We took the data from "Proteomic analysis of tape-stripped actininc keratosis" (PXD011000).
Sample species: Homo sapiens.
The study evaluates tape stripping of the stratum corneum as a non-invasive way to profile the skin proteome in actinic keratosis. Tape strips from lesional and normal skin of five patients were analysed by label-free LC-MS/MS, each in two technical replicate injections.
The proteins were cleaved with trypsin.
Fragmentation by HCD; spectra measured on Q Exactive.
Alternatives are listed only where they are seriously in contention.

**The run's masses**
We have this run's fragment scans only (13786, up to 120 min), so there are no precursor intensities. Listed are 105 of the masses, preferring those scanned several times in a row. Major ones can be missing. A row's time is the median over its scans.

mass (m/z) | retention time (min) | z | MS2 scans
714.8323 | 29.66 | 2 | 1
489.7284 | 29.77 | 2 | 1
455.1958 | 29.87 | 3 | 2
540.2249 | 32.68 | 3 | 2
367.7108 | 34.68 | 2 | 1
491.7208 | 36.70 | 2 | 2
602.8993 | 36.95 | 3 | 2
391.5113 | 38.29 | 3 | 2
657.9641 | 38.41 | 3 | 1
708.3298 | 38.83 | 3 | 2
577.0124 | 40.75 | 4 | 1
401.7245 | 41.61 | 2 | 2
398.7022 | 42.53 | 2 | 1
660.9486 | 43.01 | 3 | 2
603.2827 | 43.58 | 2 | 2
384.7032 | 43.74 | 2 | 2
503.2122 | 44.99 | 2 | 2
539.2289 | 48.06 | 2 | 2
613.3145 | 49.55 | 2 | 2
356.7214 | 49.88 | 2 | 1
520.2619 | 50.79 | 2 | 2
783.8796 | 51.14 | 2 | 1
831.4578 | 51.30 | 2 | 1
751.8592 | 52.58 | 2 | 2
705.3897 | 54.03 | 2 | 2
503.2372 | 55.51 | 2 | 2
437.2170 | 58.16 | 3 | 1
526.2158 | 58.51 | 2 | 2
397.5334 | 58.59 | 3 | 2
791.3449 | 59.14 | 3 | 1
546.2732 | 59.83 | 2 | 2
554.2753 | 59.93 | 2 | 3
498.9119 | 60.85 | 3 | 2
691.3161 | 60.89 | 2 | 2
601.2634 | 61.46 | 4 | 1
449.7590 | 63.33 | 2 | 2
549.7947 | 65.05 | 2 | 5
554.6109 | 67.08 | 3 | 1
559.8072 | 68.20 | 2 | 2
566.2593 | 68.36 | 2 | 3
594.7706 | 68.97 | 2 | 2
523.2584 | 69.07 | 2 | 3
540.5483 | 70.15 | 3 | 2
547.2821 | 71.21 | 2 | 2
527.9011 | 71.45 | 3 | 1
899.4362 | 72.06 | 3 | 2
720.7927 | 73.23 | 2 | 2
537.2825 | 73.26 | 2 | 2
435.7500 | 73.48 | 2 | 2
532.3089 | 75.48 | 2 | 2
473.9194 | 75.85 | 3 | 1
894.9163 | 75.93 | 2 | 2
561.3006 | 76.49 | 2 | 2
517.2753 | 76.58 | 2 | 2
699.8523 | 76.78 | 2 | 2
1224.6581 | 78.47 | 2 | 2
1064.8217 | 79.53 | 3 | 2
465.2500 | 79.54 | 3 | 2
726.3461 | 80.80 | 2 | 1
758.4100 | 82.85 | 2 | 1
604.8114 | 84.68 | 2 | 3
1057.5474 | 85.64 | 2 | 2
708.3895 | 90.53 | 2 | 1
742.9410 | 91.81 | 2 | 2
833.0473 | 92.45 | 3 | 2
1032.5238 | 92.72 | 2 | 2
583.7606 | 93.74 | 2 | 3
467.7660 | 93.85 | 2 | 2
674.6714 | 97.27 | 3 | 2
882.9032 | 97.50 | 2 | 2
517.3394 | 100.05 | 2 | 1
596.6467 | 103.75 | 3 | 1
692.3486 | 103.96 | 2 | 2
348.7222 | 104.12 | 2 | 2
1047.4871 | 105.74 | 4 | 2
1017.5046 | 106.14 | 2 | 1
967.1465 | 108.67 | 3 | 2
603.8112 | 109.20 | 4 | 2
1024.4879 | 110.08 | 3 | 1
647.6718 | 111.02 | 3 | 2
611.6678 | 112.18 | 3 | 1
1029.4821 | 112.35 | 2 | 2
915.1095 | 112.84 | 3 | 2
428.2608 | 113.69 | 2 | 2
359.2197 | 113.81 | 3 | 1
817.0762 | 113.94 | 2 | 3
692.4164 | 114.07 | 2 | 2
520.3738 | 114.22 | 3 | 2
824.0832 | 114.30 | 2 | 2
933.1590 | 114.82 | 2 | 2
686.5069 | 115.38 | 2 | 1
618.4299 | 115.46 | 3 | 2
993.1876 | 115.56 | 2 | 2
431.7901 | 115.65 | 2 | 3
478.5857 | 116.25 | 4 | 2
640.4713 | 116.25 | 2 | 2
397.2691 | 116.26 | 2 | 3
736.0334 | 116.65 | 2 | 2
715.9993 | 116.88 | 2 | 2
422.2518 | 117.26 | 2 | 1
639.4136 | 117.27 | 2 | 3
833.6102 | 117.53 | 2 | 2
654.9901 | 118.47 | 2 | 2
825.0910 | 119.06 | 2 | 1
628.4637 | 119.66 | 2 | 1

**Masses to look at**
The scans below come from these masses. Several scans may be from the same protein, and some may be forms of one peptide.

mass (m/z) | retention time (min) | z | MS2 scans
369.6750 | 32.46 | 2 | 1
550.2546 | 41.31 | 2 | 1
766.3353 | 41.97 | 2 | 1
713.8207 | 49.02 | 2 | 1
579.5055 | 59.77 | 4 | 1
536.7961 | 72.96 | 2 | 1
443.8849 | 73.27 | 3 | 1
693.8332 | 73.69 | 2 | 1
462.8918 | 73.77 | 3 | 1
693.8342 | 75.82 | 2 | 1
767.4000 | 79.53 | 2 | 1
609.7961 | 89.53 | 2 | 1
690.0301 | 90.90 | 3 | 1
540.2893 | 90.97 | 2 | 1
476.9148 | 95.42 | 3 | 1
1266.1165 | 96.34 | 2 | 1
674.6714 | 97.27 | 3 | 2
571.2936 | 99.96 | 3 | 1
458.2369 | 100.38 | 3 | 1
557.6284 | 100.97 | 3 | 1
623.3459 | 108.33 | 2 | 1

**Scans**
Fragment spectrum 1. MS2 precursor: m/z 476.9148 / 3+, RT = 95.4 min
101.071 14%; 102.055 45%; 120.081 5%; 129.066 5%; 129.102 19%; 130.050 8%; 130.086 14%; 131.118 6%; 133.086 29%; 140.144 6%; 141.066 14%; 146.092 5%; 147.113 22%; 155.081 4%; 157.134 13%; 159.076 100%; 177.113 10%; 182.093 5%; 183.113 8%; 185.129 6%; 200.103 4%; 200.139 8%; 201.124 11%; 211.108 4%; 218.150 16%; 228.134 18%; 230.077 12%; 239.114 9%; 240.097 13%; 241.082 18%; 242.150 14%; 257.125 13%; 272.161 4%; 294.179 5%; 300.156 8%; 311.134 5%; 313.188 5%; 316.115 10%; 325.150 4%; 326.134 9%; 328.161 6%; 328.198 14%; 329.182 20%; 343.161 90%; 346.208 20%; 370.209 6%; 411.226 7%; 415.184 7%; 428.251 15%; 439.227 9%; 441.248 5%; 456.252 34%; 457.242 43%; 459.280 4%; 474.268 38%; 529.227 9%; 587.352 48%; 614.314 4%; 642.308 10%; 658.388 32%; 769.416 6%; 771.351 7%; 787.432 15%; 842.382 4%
Candidate peptides: {"LNDLE[Carbamidomethyl]EALQQAK": "70%"}
From: Keratin, type II cytoskeletal 2 epidermal (KRT2, P35908) (or a close relative), if the peptide is right
Matched peaks:
  147.113 y1+
  218.150 y2+
  346.208 y3+
  474.268 y4+
  587.352 y5+
  294.179 y5++
  658.388 y6+
  787.432 y7+
  228.134 b2+
  343.161 b3+
  642.308 b5+
  771.351 b6+
  842.382 b7+
  129.102 y1-H2O+
  130.086 y1-NH3+
  201.124 y2-NH3+
  328.198 y3-H2O+
  329.182 y3-NH3+
  457.242 y4-NH3+
  769.416 y7-H2O+
  211.108 b2-NH3+
  325.150 b3-H2O+
  326.134 b3-NH3+
  200.139 a2+
  614.314 a5+
  157.134 int. AL-CO
  185.129 int. AL
  200.103 int. QA
  230.077 int. ND
  242.150 int. LQ
  257.125 int. QQ
  272.161 int. LE[Carbamidomethyl]-CO
  300.156 int. LE[Carbamidomethyl]
  313.188 int. ALQ
  316.115 int. E[Carbamidomethyl]E
  328.161 int. QQA
  370.209 int. LQQ
  415.184 int. DLE[Carbamidomethyl]
  441.248 int. ALQQ
  529.227 int. NDLE[Carbamidomethyl]
  101.071 imm. Q
  102.055 imm. E

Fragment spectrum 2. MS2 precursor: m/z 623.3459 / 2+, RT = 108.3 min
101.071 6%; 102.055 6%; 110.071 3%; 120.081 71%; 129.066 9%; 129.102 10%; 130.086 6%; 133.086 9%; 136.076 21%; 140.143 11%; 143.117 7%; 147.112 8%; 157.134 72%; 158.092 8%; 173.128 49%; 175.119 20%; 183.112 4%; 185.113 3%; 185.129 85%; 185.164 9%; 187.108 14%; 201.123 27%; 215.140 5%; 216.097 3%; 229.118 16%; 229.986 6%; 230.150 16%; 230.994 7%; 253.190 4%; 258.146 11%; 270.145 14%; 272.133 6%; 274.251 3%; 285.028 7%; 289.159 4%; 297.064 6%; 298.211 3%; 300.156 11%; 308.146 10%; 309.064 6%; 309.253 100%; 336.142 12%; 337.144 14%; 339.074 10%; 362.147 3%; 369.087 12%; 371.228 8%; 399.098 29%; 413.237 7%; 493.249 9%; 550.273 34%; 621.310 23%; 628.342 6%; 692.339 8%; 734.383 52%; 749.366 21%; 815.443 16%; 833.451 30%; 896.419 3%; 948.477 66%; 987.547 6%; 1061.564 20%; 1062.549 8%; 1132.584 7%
Candidate peptides: {"LALDVE[Dehydrated]IATYR": "55%", "LALDVEIAT[Dehydrated]YR": "30%"}
The site of the modification is ambiguous.
From: Keratin, type II cytoskeletal 2 epidermal (KRT2, P35908) (or a close relative)
Matched peaks under the best match:
  175.119 y1+
  734.383 y6+
  833.451 y7+
  948.477 y8+
  1061.564 y9+
  185.129 b2+
  298.211 b3+
  413.237 b4+
  158.092 y1-NH3+
  815.443 y7-H2O+
  157.134 a2+
  300.156 int. ALD
  136.076 imm. Y

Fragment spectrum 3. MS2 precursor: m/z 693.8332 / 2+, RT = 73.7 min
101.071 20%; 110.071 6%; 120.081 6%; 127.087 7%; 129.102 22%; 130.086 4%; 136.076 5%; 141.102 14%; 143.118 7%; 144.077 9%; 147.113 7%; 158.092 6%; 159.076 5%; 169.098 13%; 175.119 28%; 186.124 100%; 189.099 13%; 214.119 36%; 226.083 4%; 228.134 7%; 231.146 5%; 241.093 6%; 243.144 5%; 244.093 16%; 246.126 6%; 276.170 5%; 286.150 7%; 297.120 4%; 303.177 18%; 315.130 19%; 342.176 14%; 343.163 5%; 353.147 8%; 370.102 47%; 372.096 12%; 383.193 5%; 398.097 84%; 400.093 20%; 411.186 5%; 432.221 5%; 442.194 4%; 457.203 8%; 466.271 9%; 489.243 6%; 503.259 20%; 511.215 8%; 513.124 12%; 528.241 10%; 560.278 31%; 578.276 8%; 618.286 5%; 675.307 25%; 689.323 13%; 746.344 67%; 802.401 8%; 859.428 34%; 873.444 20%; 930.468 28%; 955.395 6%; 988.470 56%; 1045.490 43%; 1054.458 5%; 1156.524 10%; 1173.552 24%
Candidate peptides: {"NVQDAIADAE[Carbamidomethyl]QR": "55%", "NVQDAIAD[Carbamidomethyl]AEQR": "15%"}
The site of the modification is ambiguous.
From: Keratin, type II cytoskeletal 2 epidermal (KRT2, P35908) (or a close relative), if the peptide is right
Matched peaks under the best match:
  175.119 y1+
  303.177 y2+
  489.243 y3+
  560.278 y4+
  675.307 y5+
  746.344 y6+
  859.428 y7+
  930.468 y8+
  1045.490 y9+
  1173.552 y10+
  214.119 b2+
  342.176 b3+
  457.203 b4+
  528.241 b5+
  158.092 y1-NH3+
  286.150 y2-NH3+
  1156.524 y10-NH3+
  578.276 y10-H2O++
  511.215 b5-NH3+
  186.124 a2+
  228.134 int. VQ
  244.093 int. QD
  297.120 int. E[Carbamidomethyl]Q-H2O
  315.130 int. E[Carbamidomethyl]Q
  343.163 int. VQD
  101.071 imm. Q

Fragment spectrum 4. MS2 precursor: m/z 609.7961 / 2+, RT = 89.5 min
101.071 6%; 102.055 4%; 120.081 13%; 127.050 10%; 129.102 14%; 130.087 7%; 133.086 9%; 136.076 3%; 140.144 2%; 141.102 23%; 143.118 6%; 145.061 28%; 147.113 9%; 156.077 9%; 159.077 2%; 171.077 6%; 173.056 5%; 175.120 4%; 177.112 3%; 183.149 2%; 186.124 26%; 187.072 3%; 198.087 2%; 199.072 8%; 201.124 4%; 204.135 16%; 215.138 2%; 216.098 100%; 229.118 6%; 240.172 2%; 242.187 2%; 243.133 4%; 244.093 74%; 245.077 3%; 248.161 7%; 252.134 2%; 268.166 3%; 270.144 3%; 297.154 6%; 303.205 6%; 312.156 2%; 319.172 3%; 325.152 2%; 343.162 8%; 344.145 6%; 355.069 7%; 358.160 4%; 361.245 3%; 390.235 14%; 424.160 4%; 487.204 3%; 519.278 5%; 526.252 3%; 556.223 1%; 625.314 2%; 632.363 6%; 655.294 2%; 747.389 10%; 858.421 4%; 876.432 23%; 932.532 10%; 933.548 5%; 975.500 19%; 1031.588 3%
Candidate peptides: {"[Carbamidomethyl]-DAVEDLESVGK": "85%", "D[Carbamidomethyl]AVEDLESVGK": "5%"}
The site of the modification is ambiguous.
From: Dermcidin (DCD, P81605)
Matched peaks under the best match:
  147.113 y1+
  204.135 y2+
  303.205 y3+
  390.235 y4+
  519.278 y5+
  632.363 y6+
  747.389 y7+
  876.432 y8+
  975.500 y9+
  173.056 b1+
  244.093 b2+
  343.162 b3+
  129.102 y1-H2O+
  130.087 y1-NH3+
  186.124 y2-H2O+
  858.421 y8-H2O+
  325.152 b3-H2O+
  145.061 a1+
  216.098 a2+
  201.124 int. VE-CO
  215.138 int. LE-CO
  229.118 int. VE
  243.133 int. LE
  245.077 int. ED
  344.145 int. VED
  358.160 int. EDL
  487.204 int. EDLE
  102.055 imm. E

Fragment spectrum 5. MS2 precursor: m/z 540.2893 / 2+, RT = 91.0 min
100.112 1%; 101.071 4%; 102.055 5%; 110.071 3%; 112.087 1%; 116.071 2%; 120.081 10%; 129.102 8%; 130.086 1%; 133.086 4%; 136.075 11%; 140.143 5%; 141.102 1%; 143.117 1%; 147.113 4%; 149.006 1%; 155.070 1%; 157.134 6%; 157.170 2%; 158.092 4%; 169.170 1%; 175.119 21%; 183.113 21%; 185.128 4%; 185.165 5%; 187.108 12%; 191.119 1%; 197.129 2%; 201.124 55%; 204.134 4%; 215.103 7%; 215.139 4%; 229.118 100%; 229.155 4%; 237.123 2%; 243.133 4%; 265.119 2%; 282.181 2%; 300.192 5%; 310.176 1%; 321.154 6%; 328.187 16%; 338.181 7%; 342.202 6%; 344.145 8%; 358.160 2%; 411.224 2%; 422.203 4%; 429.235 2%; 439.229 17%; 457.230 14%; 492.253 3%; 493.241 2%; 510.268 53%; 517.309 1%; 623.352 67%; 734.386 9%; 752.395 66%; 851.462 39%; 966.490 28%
Candidate peptides: {"LDVEIATYR": "99%"}
From: Keratin, type II cytoskeletal 2 epidermal (KRT2, P35908) (or a close relative)
Matched peaks:
  175.119 y1+
  338.181 y2+
  439.229 y3+
  510.268 y4+
  623.352 y5+
  752.395 y6+
  851.462 y7+
  966.490 y8+
  229.118 b2+
  328.187 b3+
  457.230 b4+
  158.092 y1-NH3+
  321.154 y2-NH3+
  422.203 y3-NH3+
  492.253 y4-H2O+
  493.241 y4-NH3+
  734.386 y6-H2O+
  310.176 b3-H2O+
  201.124 a2+
  300.192 a3+
  429.235 a4+
  157.134 int. IA-CO
  185.128 int. IA
  187.108 int. DV-CO
  215.103 int. DV
  215.139 int. EI-CO
  237.123 int. TY-CO
  243.133 int. EI
  265.119 int. TY
  342.202 int. VEI
  344.145 int. DVE
  102.055 imm. E
  112.087 imm. R-NH3
  136.075 imm. Y

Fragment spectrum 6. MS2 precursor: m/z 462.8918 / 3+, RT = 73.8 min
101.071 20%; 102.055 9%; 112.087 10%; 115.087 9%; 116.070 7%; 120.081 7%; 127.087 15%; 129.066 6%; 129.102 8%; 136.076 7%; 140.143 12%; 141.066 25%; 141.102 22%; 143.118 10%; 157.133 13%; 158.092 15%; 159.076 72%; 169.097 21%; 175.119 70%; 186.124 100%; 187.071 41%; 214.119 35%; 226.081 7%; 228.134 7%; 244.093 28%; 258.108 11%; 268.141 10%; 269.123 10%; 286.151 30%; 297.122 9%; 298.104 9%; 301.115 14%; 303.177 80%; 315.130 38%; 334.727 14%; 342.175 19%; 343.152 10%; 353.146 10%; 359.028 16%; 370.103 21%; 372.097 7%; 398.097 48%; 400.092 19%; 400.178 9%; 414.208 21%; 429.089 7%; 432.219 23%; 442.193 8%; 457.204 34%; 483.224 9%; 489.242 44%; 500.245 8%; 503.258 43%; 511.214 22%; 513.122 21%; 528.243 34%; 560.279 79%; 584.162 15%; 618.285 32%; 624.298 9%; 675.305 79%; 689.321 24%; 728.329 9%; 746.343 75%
Candidate peptides: {"NVQDAIAD[Carbamidomethyl]AEQR": "45%", "NVQDAIADAE[Carbamidomethyl]QR": "30%"}
The site of the modification is ambiguous.
From: Keratin, type II cytoskeletal 2 epidermal (KRT2, P35908) (or a close relative), if the peptide is right
Matched peaks under the best match:
  175.119 y1+
  303.177 y2+
  432.219 y3+
  503.258 y4+
  675.305 y5+
  746.343 y6+
  214.119 b2+
  342.175 b3+
  457.204 b4+
  528.243 b5+
  158.092 y1-NH3+
  286.151 y2-NH3+
  414.208 y3-H2O+
  728.329 y6-H2O+
  511.214 b5-NH3+
  624.298 b6-NH3+
  186.124 a2+
  500.245 a5+
  159.076 int. DA-CO
  187.071 int. DA
  228.134 int. VQ
  244.093 int. QD
  258.108 int. EQ
  315.130 int. QDA
  101.071 imm. Q
  102.055 imm. E
  112.087 imm. R-NH3

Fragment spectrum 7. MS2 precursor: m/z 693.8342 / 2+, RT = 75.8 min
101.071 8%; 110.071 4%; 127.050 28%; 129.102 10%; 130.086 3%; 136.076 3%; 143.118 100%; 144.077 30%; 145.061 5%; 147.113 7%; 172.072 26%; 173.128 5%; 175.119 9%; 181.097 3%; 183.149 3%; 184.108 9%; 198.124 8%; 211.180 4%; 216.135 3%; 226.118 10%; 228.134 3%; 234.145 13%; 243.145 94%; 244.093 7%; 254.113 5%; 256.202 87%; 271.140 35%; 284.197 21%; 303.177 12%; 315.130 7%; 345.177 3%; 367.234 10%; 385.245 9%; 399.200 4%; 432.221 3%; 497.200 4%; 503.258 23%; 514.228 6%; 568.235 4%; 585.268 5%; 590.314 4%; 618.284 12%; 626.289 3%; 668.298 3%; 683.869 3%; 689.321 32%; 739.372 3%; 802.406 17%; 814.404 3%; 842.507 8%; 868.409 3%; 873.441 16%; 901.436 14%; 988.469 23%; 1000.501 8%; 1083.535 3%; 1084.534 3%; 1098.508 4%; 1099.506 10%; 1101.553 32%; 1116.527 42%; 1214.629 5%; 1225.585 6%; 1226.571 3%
Candidate peptides: {"[Carbamidomethyl]-NVQDAIADAEQR": "50%"}
From: Keratin, type II cytoskeletal 2 epidermal (KRT2, P35908) (or a close relative), if the peptide is right
Matched peaks:
  175.119 y1+
  303.177 y2+
  432.221 y3+
  503.258 y4+
  618.284 y5+
  689.321 y6+
  802.406 y7+
  873.441 y8+
  988.469 y9+
  1116.527 y10+
  172.072 b1+
  271.140 b2+
  399.200 b3+
  514.228 b4+
  585.268 b5+
  1098.508 y10-H2O+
  1099.506 y10-NH3+
  254.113 b2-NH3+
  497.200 b4-NH3+
  568.235 b5-NH3+
  144.077 a1+
  243.145 a2+
  228.134 int. VQ
  244.093 int. QD
  315.130 int. QDA
  101.071 imm. Q

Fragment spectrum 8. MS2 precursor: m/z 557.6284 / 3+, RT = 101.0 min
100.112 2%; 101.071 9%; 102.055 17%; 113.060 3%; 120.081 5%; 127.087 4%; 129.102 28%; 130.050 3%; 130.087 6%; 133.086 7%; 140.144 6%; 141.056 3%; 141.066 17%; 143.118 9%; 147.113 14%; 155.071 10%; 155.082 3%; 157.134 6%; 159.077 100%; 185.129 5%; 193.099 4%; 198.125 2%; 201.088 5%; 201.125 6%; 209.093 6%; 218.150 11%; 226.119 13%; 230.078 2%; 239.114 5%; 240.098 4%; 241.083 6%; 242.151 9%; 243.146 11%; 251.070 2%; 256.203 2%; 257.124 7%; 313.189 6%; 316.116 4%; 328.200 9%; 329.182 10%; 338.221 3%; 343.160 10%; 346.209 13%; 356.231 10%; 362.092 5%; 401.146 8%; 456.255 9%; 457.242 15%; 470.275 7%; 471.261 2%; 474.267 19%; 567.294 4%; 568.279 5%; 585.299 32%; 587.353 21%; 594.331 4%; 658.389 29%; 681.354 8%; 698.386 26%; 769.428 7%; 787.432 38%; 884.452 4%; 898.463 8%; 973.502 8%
Candidate peptides: {"NKLNDLE[Carbamidomethyl]EALQQAK": "90%"}
From: Keratin, type II cytoskeletal 2 epidermal (KRT2, P35908) (or a close relative)
Matched peaks:
  147.113 y1+
  218.150 y2+
  346.209 y3+
  474.267 y4+
  587.353 y5+
  658.389 y6+
  787.432 y7+
  973.502 y8+
  243.146 b2+
  356.231 b3+
  470.275 b4+
  585.299 b5+
  698.386 b6+
  884.452 b7+
  129.102 y1-H2O+
  130.087 y1-NH3+
  201.125 y2-NH3+
  328.200 y3-H2O+
  329.182 y3-NH3+
  456.255 y4-H2O+
  457.242 y4-NH3+
  769.428 y7-H2O+
  226.119 b2-NH3+
  338.221 b3-H2O+
  567.294 b5-H2O+
  568.279 b5-NH3+
  681.354 b6-NH3+
  157.134 int. AL-CO
  185.129 int. AL
  201.088 int. EA
  230.078 int. ND
  242.151 int. LQ
  257.124 int. QQ
  313.189 int. ALQ
  316.116 int. E[Carbamidomethyl]E
  343.160 int. LND
  471.261 int. KLND
  101.071 imm. Q
  102.055 imm. E

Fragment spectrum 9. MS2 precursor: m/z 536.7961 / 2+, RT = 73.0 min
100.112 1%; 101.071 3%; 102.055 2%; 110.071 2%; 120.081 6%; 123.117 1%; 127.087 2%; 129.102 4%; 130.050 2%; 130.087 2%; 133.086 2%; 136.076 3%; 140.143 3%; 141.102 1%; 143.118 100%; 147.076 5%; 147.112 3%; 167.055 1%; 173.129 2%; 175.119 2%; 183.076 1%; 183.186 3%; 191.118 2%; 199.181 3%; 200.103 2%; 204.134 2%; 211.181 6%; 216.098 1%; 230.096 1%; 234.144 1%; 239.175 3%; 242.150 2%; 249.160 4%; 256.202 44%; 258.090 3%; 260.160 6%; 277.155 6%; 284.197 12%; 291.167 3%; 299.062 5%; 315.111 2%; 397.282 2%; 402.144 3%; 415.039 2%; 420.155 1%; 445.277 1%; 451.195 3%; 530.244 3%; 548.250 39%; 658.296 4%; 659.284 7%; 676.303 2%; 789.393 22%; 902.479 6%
Candidate peptides: {"[Carbamidomethyl]-IILQPC[Carbamidomethyl]GSK": "90%"}
From: Corneodesmosin (CDSN, Q15517)
Matched peaks:
  147.112 y1+
  234.144 y2+
  291.167 y3+
  451.195 y4+
  548.250 y5+
  676.303 y6+
  789.393 y7+
  902.479 y8+
  284.197 b2+
  397.282 b3+
  129.102 y1-H2O+
  130.087 y1-NH3+
  530.244 y5-H2O+
  658.296 y6-H2O+
  659.284 y6-NH3+
  143.118 a1+
  256.202 a2+
  230.096 int. PC[Carbamidomethyl]-CO
  242.150 int. LQ
  258.090 int. PC[Carbamidomethyl]
  315.111 int. PC[Carbamidomethyl]G
  402.144 int. PC[Carbamidomethyl]GS
  101.071 imm. Q

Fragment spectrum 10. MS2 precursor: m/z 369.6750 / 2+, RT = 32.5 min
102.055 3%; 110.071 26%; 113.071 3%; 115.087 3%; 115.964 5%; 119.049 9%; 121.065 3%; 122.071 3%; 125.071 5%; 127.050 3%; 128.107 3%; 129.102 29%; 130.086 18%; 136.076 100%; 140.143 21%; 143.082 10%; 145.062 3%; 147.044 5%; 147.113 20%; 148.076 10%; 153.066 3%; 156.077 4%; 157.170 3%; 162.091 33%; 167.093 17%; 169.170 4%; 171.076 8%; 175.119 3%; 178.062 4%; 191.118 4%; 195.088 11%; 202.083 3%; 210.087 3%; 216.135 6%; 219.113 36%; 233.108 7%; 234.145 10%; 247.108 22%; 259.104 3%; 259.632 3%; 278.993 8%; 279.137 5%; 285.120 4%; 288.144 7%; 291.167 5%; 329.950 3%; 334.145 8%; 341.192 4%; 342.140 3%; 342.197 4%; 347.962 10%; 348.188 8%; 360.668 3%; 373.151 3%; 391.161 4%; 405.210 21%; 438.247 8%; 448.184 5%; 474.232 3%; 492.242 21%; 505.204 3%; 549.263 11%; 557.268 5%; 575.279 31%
Candidate peptides: {"[Delta:H(2)C(2)]-YGSGGGSK": "45%"}
From: Keratin, type II cytoskeletal 2 epidermal (KRT2, P35908) (or a close relative), if the peptide is right
Matched peaks:
  147.113 y1+
  234.145 y2+
  291.167 y3+
  348.188 y4+
  405.210 y5+
  492.242 y6+
  549.263 y7+
  247.108 b2+
  391.161 b4+
  448.184 b5+
  505.204 b6+
  129.102 y1-H2O+
  130.086 y1-NH3+
  216.135 y2-H2O+
  474.232 y6-H2O+
  373.151 b4-H2O+
  162.091 a1+
  219.113 a2+
  360.668 parent-H2O++
  127.050 int. GS-H2O
  145.062 int. GS
  202.083 int. GSG
  259.104 int. GSGG
  136.076 imm. Y

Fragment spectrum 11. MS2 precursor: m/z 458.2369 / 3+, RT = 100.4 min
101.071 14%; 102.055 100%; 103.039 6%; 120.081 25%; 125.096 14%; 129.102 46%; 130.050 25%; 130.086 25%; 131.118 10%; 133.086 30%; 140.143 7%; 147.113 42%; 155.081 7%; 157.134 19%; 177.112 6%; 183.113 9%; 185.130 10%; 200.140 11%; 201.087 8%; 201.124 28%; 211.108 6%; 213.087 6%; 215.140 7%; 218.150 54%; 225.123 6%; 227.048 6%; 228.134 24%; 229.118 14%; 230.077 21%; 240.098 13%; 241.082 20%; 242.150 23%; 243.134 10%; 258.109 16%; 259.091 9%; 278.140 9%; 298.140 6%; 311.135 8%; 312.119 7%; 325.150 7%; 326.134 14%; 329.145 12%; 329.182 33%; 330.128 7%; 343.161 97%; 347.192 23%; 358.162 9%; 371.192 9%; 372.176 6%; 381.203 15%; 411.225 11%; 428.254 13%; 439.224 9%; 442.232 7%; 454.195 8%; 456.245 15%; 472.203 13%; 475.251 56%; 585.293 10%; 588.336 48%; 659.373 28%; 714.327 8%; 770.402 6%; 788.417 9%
Candidate peptides: {"LNDLEEALQQ[Deamidated]AK": "95%", "LNDLEEALQ[Deamidated]QAK": "5%"}
The site of the modification is ambiguous.
From: Keratin, type II cytoskeletal 2 epidermal (KRT2, P35908) (or a close relative)
Matched peaks under the best match:
  147.113 y1+
  218.150 y2+
  347.192 y3+
  475.251 y4+
  588.336 y5+
  659.373 y6+
  788.417 y7+
  228.134 b2+
  343.161 b3+
  456.245 b4+
  585.293 b5+
  714.327 b6+
  129.102 y1-H2O+
  130.086 y1-NH3+
  201.124 y2-NH3+
  329.182 y3-H2O+
  770.402 y7-H2O+
  211.108 b2-NH3+
  325.150 b3-H2O+
  326.134 b3-NH3+
  200.140 a2+
  428.254 a4+
  157.134 int. AL-CO
  185.130 int. AL
  201.087 int. EA
  215.140 int. LE-CO
  225.123 int. LE-H2O
  229.118 int. DL
  230.077 int. ND
  241.082 int. EE-H2O
  242.150 int. LQ
  243.134 int. LE
  258.109 int. QQ[Deamidated]
  259.091 int. EE
  312.119 int. EEA-H2O
  329.145 int. QQ[Deamidated]A
  330.128 int. EEA
  358.162 int. DLE
  371.192 int. LQQ[Deamidated]
  372.176 int. LEE
  442.232 int. EALQ
  472.203 int. NDLE
  101.071 imm. Q
  102.055 imm. E

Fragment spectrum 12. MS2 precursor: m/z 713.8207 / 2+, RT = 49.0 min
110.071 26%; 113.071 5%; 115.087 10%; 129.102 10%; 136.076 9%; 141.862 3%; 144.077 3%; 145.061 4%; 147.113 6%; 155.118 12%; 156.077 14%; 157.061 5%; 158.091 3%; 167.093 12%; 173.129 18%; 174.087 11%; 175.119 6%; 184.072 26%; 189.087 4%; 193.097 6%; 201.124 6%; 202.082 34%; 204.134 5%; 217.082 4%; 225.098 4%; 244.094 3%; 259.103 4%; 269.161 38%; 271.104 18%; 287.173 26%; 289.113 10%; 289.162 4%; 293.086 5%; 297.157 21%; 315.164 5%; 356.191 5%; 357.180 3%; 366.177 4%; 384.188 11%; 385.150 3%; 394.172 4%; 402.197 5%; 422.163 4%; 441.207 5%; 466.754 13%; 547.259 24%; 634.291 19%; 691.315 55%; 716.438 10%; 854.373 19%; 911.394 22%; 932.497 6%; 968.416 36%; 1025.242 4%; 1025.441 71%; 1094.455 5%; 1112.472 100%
Candidate peptides: {"GGSISGGGYGSGGGSGGR": "99%"}
From: Keratin, type II cytoskeletal 2 epidermal (KRT2, P35908) (or a close relative)
Matched peaks:
  175.119 y1+
  289.162 y3+
  547.259 y7+
  634.291 y8+
  691.315 y9+
  854.373 y10+
  911.394 y11+
  968.416 y12+
  1025.441 y13+
  1112.472 y14+
  202.082 b3+
  315.164 b4+
  402.197 b5+
  158.091 y1-NH3+
  1094.455 y14-H2O+
  184.072 b3-H2O+
  297.157 b4-H2O+
  384.188 b5-H2O+
  441.207 b6-H2O+
  174.087 a3+
  287.173 a4+
  145.061 int. GS
  173.129 int. SI-CO
  201.124 int. SI
  259.103 int. SGGG
  136.076 imm. Y

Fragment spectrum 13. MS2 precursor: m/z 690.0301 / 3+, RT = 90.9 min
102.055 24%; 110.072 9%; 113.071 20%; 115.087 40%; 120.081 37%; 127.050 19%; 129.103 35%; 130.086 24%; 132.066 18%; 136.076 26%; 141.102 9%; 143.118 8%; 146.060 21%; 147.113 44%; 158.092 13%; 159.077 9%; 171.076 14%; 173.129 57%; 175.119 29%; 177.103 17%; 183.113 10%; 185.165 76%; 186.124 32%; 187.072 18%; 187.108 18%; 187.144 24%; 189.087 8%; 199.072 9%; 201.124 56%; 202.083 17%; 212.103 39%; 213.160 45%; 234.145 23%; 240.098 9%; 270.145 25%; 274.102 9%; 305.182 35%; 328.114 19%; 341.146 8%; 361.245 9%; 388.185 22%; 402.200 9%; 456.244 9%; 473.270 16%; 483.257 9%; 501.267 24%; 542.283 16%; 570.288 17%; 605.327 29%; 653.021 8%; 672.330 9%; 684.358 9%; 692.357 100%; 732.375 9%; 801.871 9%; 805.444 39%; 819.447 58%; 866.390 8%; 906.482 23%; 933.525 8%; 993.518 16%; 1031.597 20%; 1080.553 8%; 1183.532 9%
Candidate peptides: {"LSSNVTVSVTSSTISSNVASK": "99%"}
From: Keratin, type II cytoskeletal 2 epidermal (KRT2, P35908) (or a close relative)
Matched peaks:
  147.113 y1+
  234.145 y2+
  305.182 y3+
  605.327 y6+
  692.357 y7+
  805.444 y8+
  906.482 y9+
  993.518 y10+
  1080.553 y11+
  684.358 y14++
  201.124 b2+
  402.200 b4+
  501.267 b5+
  129.103 y1-H2O+
  130.086 y1-NH3+
  183.113 b2-H2O+
  270.145 b3-H2O+
  483.257 b5-H2O+
  173.129 a2+
  473.270 a5+
  388.185 int. SSNV

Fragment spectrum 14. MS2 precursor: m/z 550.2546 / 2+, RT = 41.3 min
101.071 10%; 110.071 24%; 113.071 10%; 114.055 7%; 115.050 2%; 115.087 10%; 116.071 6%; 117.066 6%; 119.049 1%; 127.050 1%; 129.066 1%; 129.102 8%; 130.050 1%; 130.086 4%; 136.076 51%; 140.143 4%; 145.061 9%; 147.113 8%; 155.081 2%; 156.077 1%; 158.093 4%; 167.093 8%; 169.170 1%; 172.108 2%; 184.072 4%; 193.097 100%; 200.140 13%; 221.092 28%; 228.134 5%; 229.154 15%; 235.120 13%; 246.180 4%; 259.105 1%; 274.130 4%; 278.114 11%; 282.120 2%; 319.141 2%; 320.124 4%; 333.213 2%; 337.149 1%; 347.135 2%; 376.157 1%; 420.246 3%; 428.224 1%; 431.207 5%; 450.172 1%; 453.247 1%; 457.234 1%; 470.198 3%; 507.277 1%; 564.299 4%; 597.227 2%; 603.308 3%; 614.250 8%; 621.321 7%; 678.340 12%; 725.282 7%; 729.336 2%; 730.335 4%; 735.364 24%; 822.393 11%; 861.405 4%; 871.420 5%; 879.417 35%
Candidate peptides: {"GYGSGGGGSSSVK": "99%"}
From: Keratin, type II cytoskeletal 2 epidermal (KRT2, P35908) (or a close relative)
Matched peaks:
  147.113 y1+
  246.180 y2+
  333.213 y3+
  420.246 y4+
  507.277 y5+
  564.299 y6+
  621.321 y7+
  678.340 y8+
  735.364 y9+
  822.393 y10+
  879.417 y11+
  221.092 b2+
  278.114 b3+
  129.102 y1-H2O+
  130.086 y1-NH3+
  229.154 y2-NH3+
  603.308 y7-H2O+
  861.405 y11-H2O+
  431.207 y11-H2O++
  347.135 b4-H2O+
  193.097 a2+
  115.050 int. GG
  117.066 int. GS-CO
  127.050 int. GS-H2O
  145.061 int. GS
  259.105 int. GSGG
  136.076 imm. Y

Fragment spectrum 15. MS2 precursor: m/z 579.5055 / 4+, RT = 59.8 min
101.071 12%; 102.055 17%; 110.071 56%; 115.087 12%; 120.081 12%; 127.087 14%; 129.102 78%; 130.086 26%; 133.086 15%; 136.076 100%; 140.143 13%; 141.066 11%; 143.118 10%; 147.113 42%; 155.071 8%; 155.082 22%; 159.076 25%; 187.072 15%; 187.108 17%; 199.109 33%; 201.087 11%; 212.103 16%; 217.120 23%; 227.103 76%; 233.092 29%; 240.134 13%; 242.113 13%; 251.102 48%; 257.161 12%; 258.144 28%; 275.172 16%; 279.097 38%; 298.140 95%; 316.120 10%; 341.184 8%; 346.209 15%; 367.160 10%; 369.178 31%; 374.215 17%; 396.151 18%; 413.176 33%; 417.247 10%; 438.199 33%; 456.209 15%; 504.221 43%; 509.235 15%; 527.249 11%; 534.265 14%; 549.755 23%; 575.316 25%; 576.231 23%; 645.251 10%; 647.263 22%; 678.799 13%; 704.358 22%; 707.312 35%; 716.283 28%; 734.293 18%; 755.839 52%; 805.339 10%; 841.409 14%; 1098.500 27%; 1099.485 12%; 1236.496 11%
Candidate peptides: {"YDPEAASAPGSGNPC[Carbamidomethyl]HEASAAQK": "99%"}
From: Dermcidin (DCD, P81605)
Matched peaks:
  147.113 y1+
  275.172 y2+
  346.209 y3+
  417.247 y4+
  575.316 y6+
  704.358 y7+
  841.409 y8+
  1098.500 y10+
  549.755 y10++
  678.799 y13++
  707.312 y14++
  755.839 y15++
  504.221 y15+++
  279.097 b2+
  576.231 b5+
  647.263 b6+
  734.293 b7+
  805.339 b8+
  129.102 y1-H2O+
  130.086 y1-NH3+
  257.161 y2-H2O+
  258.144 y2-NH3+
  716.283 b7-H2O+
  251.102 a2+
  127.087 int. PG-CO
  141.066 int. AS-H2O
  155.082 int. PG
  159.076 int. AS
  199.109 int. PE-CO
  201.087 int. EA
  212.103 int. NP
  227.103 int. PE
  242.113 int. PGS
  298.140 int. PEA
  369.178 int. PEAA
  413.176 int. PGSGN
  456.209 int. PEAAS
  527.249 int. PEAASA
  101.071 imm. Q
  102.055 imm. E
  110.071 imm. H
  136.076 imm. Y

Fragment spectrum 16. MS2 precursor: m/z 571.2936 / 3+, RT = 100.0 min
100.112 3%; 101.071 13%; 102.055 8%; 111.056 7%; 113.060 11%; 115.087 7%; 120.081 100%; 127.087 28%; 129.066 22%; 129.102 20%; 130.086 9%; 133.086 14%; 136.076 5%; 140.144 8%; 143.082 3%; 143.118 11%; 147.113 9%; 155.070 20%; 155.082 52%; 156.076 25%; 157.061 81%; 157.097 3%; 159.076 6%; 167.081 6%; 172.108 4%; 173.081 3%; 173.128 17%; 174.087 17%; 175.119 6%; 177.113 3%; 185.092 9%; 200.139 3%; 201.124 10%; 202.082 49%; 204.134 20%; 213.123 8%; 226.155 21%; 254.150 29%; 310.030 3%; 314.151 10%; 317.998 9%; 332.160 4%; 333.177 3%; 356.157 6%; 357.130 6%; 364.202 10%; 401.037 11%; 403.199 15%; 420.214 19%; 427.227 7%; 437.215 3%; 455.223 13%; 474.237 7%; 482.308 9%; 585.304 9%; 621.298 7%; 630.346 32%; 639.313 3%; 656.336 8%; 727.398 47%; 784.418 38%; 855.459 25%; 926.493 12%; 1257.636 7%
Candidate peptides: {"[Carbamidomethyl]-GSPGVPSFAAGPPISEGK": "70%"}
From: Corneodesmosin (CDSN, Q15517), if the peptide is right
Matched peaks:
  147.113 y1+
  204.134 y2+
  333.177 y3+
  630.346 y6+
  727.398 y7+
  364.202 y7++
  784.418 y8+
  855.459 y9+
  926.493 y10+
  1257.636 y13+
  202.082 b2+
  356.157 b4+
  455.223 b5+
  639.313 b7+
  129.102 y1-H2O+
  130.086 y1-NH3+
  437.215 b5-H2O+
  621.298 b7-H2O+
  174.087 a2+
  427.227 a5+
  101.071 int. AG-CO
  115.087 int. AA-CO
  127.087 int. PG-CO
  129.066 int. AG
  143.082 int. AA
  155.082 int. PG
  157.097 int. GV
  167.081 int. SP-H2O
  173.128 int. IS-CO
  185.092 int. SP
  201.124 int. IS
  254.150 int. PGV
  314.151 int. PSF-H2O
  332.160 int. PSF
  403.199 int. PSFA
  474.237 int. PSFAA
  585.304 int. PGVPSF
  102.055 imm. E
  120.081 imm. F

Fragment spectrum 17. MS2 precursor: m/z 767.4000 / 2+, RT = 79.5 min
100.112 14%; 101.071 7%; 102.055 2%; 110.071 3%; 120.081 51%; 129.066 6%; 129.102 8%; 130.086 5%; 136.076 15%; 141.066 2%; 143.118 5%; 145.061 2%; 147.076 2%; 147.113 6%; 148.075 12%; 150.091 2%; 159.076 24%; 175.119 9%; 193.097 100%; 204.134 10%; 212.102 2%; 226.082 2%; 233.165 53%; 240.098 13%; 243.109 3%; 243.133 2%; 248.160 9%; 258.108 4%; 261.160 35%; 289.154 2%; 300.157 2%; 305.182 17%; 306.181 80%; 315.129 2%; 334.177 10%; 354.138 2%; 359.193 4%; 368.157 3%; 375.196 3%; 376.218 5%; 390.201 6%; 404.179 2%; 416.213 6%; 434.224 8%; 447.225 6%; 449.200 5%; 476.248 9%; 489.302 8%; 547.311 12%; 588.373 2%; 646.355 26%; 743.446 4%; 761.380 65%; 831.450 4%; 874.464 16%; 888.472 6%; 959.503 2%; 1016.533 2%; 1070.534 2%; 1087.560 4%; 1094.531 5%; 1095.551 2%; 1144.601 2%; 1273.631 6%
Candidate peptides: {"FLEQQNQVLE[Carbamidomethyl]TK": "70%"}
From: Keratin, type II cytoskeletal 73 (KRT73, Q86Y46) (or a close relative), if the peptide is right
Matched peaks:
  147.113 y1+
  248.160 y2+
  434.224 y3+
  547.311 y4+
  888.472 y7+
  1016.533 y8+
  1144.601 y9+
  1273.631 y10+
  261.160 b2+
  390.201 b3+
  129.102 y1-H2O+
  130.086 y1-NH3+
  416.213 y3-H2O+
  233.165 a2+
  101.071 imm. Q
  102.055 imm. E
  120.081 imm. F

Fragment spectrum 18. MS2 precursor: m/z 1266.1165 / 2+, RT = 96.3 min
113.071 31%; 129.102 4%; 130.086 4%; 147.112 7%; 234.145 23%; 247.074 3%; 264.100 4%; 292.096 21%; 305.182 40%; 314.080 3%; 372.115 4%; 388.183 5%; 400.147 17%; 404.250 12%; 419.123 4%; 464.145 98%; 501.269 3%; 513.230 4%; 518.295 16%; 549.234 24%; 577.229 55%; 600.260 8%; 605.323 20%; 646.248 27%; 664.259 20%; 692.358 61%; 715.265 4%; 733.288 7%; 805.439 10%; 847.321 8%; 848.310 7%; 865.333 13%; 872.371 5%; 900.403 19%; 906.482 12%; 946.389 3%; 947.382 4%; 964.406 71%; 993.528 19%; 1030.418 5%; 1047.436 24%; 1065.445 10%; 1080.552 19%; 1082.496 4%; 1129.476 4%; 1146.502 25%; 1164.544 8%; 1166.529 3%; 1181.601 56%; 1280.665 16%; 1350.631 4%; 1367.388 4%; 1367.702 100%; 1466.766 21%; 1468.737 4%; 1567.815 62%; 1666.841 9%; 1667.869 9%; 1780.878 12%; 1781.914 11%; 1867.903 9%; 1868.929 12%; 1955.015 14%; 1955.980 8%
Candidate peptides: {"[Carbamidomethyl]-M[Oxidation]SGDLSSNVTVSVTSSTISSNVASK": "35%", "M[Oxidation]SGD[Carbamidomethyl]LSSNVTVSVTSSTISSNVASK": "20%"}
The site of the modification is ambiguous.
From: Keratin, type II cytoskeletal 2 epidermal (KRT2, P35908) (or a close relative), if the peptide is right
Matched peaks under the best match:
  147.112 y1+
  234.145 y2+
  305.182 y3+
  404.250 y4+
  518.295 y5+
  605.323 y6+
  692.358 y7+
  805.439 y8+
  906.482 y9+
  993.528 y10+
  1080.552 y11+
  1181.601 y12+
  1280.665 y13+
  1367.702 y14+
  1466.766 y15+
  1567.815 y16+
  1955.015 y20+
  292.096 b2+
  464.145 b4+
  577.229 b5+
  664.259 b6+
  865.333 b8+
  964.406 b9+
  1065.445 b10+
  1350.631 b13+
  129.102 y1-H2O+
  130.086 y1-NH3+
  501.269 y5-NH3+
  400.147 b4-CH4SO+
  513.230 b5-CH4SO+
  600.260 b6-CH4SO+
  646.248 b6-H2O+
  733.288 b7-H2O+
  847.321 b8-H2O+
  848.310 b8-NH3+
  900.403 b9-CH4SO+
  946.389 b9-H2O+
  947.382 b9-NH3+
  1047.436 b10-H2O+
  1146.502 b11-H2O+
  264.100 a2+
  549.234 a5+
  388.183 int. SSNV

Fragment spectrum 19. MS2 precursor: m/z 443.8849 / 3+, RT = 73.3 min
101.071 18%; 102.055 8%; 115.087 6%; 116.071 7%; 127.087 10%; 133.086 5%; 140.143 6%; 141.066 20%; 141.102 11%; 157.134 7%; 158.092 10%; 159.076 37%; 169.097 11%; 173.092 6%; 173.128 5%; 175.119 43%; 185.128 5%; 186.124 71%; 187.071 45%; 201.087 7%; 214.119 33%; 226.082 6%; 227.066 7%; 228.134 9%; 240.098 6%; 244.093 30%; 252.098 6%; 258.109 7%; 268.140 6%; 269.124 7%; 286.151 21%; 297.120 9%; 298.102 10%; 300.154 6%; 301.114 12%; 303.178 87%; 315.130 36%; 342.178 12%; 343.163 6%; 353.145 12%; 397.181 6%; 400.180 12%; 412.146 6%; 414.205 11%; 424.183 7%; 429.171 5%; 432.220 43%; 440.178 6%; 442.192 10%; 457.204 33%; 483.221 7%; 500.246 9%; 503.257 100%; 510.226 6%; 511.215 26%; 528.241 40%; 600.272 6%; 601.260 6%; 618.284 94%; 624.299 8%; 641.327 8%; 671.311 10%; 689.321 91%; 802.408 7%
Candidate peptides: {"NVQDAIADAEQR": "99%"}
From: Keratin, type II cytoskeletal 2 epidermal (KRT2, P35908) (or a close relative)
Matched peaks:
  175.119 y1+
  303.178 y2+
  432.220 y3+
  503.257 y4+
  618.284 y5+
  689.321 y6+
  802.408 y7+
  214.119 b2+
  342.178 b3+
  457.204 b4+
  528.241 b5+
  641.327 b6+
  158.092 y1-NH3+
  286.151 y2-NH3+
  414.205 y3-H2O+
  600.272 y5-H2O+
  601.260 y5-NH3+
  671.311 y6-H2O+
  440.178 b4-NH3+
  510.226 b5-H2O+
  511.215 b5-NH3+
  624.299 b6-NH3+
  186.124 a2+
  500.246 a5+
  157.134 int. AI-CO
  159.076 int. DA-CO
  173.092 int. AE-CO
  185.128 int. AI
  187.071 int. DA
  201.087 int. AE
  228.134 int. VQ
  240.098 int. EQ-H2O
  244.093 int. QD
  258.109 int. EQ
  300.154 int. DAI
  315.130 int. QDA
  343.163 int. VQD
  101.071 imm. Q
  102.055 imm. E

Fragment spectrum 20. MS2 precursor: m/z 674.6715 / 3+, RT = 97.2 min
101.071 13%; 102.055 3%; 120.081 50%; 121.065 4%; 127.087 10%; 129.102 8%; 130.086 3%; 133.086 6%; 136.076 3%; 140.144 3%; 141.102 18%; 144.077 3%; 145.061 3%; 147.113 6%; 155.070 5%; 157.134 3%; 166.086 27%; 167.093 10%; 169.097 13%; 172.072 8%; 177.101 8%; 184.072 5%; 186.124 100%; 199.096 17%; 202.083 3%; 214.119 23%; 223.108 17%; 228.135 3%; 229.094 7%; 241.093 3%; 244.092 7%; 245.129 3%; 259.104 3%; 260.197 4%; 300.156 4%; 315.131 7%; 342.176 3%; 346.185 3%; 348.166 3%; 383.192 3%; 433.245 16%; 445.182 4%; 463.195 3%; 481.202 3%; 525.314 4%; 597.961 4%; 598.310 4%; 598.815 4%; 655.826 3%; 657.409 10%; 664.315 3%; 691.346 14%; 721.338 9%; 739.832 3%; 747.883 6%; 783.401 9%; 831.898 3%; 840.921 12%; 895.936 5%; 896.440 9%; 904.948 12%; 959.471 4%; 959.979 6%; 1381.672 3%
Against scan 19, the neutral mass is about 692.36 Da heavier. Shared peaks include that scan's b2+ and b3+. Moved by the same mass: scan 19's y6+ to 1381.672 (y12+ here).
Candidate peptides: {"NVQDAIADAEQRGEH[Carbamidomethyl]ALK": "70%"}
From: Keratin, type II cytoskeletal 2 epidermal (KRT2, P35908) (or a close relative), if the peptide is right
Matched peaks:
  147.113 y1+
  260.197 y2+
  525.314 y4+
  598.310 y10++
  655.826 y11++
  1381.672 y12+
  691.346 y12++
  747.883 y13++
  783.401 y14++
  840.921 y15++
  904.948 y16++
  214.119 b2+
  342.176 b3+
  129.102 y1-H2O+
  130.086 y1-NH3+
  831.898 y15-H2O++
  895.936 y16-H2O++
  896.440 y16-NH3++
  186.124 a2+
  300.156 int. DAI
  315.131 int. QDA
  101.071 imm. Q
  102.055 imm. E
  598.815 y10++ iso1

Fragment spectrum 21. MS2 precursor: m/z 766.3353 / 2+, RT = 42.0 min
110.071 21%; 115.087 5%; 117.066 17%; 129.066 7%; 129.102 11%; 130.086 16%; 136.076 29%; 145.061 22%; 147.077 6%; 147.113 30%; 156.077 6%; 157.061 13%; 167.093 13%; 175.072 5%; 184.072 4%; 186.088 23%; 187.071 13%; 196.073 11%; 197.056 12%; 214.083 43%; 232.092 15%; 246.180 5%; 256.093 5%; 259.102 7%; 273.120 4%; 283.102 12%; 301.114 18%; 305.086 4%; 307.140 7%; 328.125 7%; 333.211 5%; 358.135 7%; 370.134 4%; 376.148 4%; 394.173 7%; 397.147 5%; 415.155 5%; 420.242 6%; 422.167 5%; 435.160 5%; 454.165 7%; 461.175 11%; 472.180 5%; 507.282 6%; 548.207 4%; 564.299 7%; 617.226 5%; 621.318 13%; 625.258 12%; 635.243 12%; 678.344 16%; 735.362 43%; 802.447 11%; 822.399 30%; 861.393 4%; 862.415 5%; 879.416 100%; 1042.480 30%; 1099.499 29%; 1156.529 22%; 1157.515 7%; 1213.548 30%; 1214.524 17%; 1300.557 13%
Compared with scan 14, the neutral mass is about 432.16 Da heavier. The peaks in common include scan 14's y4+, y5+, y6+, y7+, y8+, y9+, y10+ and y11+.
Candidate peptides: {"GSSSGGGYGSGGGGSSSVK": "99%"}
From: Keratin, type II cytoskeletal 2 epidermal (KRT2, P35908) (or a close relative)
Matched peaks:
  147.113 y1+
  246.180 y2+
  333.211 y3+
  420.242 y4+
  507.282 y5+
  564.299 y6+
  621.318 y7+
  678.344 y8+
  735.362 y9+
  822.399 y10+
  879.416 y11+
  1042.480 y12+
  1099.499 y13+
  1156.529 y14+
  1213.548 y15+
  1300.557 y16+
  145.061 b2+
  232.092 b3+
  376.148 b5+
  129.102 y1-H2O+
  130.086 y1-NH3+
  861.393 y11-H2O+
  214.083 b3-H2O+
  301.114 b4-H2O+
  358.135 b5-H2O+
  415.155 b6-H2O+
  472.180 b7-H2O+
  635.243 b8-H2O+
  117.066 a2+
  147.077 int. SS-CO
  157.061 int. SS-H2O
  175.072 int. SS
  259.102 int. SGGG
  136.076 imm. Y

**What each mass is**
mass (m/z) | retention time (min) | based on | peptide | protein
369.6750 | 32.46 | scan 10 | [Delta:H(2)C(2)]-YGSGGGSK (only a guess) | KRT2 (or a close relative), if the peptide is right
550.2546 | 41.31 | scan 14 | GYGSGGGGSSSVK | KRT2 (or a close relative)
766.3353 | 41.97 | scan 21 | GSSSGGGYGSGGGGSSSVK | KRT2 (or a close relative)
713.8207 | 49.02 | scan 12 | GGSISGGGYGSGGGSGGR | KRT2 (or a close relative)
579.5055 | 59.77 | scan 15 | YDPEAASAPGSGNPC[Carbamidomethyl]HEASAAQK | DCD
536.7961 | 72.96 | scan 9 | [Carbamidomethyl]-IILQPC[Carbamidomethyl]GSK | CDSN
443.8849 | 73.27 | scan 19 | NVQDAIADAEQR | KRT2 (or a close relative)
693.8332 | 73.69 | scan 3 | NVQDAIADAE[Carbamidomethyl]QR (uncertain) | KRT2 (or a close relative), if the peptide is right
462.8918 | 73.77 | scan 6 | NVQDAIAD[Carbamidomethyl]AEQR (only a guess) | KRT2 (or a close relative), if the peptide is right
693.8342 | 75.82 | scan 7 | [Carbamidomethyl]-NVQDAIADAEQR (uncertain) | KRT2 (or a close relative), if the peptide is right
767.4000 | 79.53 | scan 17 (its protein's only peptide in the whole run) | FLEQQNQVLE[Carbamidomethyl]TK (uncertain) | KRT73 (or a close relative), if the peptide is right (rests on one peptide)
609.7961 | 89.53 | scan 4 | [Carbamidomethyl]-DAVEDLESVGK (site uncertain) | DCD
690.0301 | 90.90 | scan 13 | LSSNVTVSVTSSTISSNVASK | KRT2 (or a close relative)
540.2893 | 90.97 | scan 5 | LDVEIATYR | KRT2 (or a close relative)
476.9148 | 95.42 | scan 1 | LNDLE[Carbamidomethyl]EALQQAK (uncertain) | KRT2 (or a close relative), if the peptide is right
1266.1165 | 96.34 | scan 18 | [Carbamidomethyl]-M[Oxidation]SGDLSSNVTVSVTSSTISSNVASK (only a guess) | KRT2 (or a close relative), if the peptide is right
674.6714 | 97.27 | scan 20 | NVQDAIADAEQRGEH[Carbamidomethyl]ALK (uncertain) | KRT2 (or a close relative), if the peptide is right
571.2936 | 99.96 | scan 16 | [Carbamidomethyl]-GSPGVPSFAAGPPISEGK (uncertain) | CDSN, if the peptide is right
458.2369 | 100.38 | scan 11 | LNDLEEALQQ[Deamidated]AK (site uncertain) | KRT2 (or a close relative)
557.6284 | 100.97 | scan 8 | NKLNDLE[Carbamidomethyl]EALQQAK | KRT2 (or a close relative)
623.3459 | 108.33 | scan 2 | LALDVE[Dehydrated]IATYR (site uncertain) | KRT2 (or a close relative)

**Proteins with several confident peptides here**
- Scans 2, 5, 8, 11, 12, 13, 14, 19 and 21: 9 peptides of Keratin, type II cytoskeletal 2 epidermal (KRT2, P35908). These scans cover residues 419-430, 440-453, 471-481, 495-515, 555-572 and 605-623 of its 639 residues. 2 of the peptides could also come from a close relative. Scans 1, 3, 6, 7, 10, 18 and 20 may belong here too.
- Scans 4 and 15: 2 peptides of Dermcidin (DCD, P81605). These scans cover residues 20-42 and 86-96 of its 110 residues.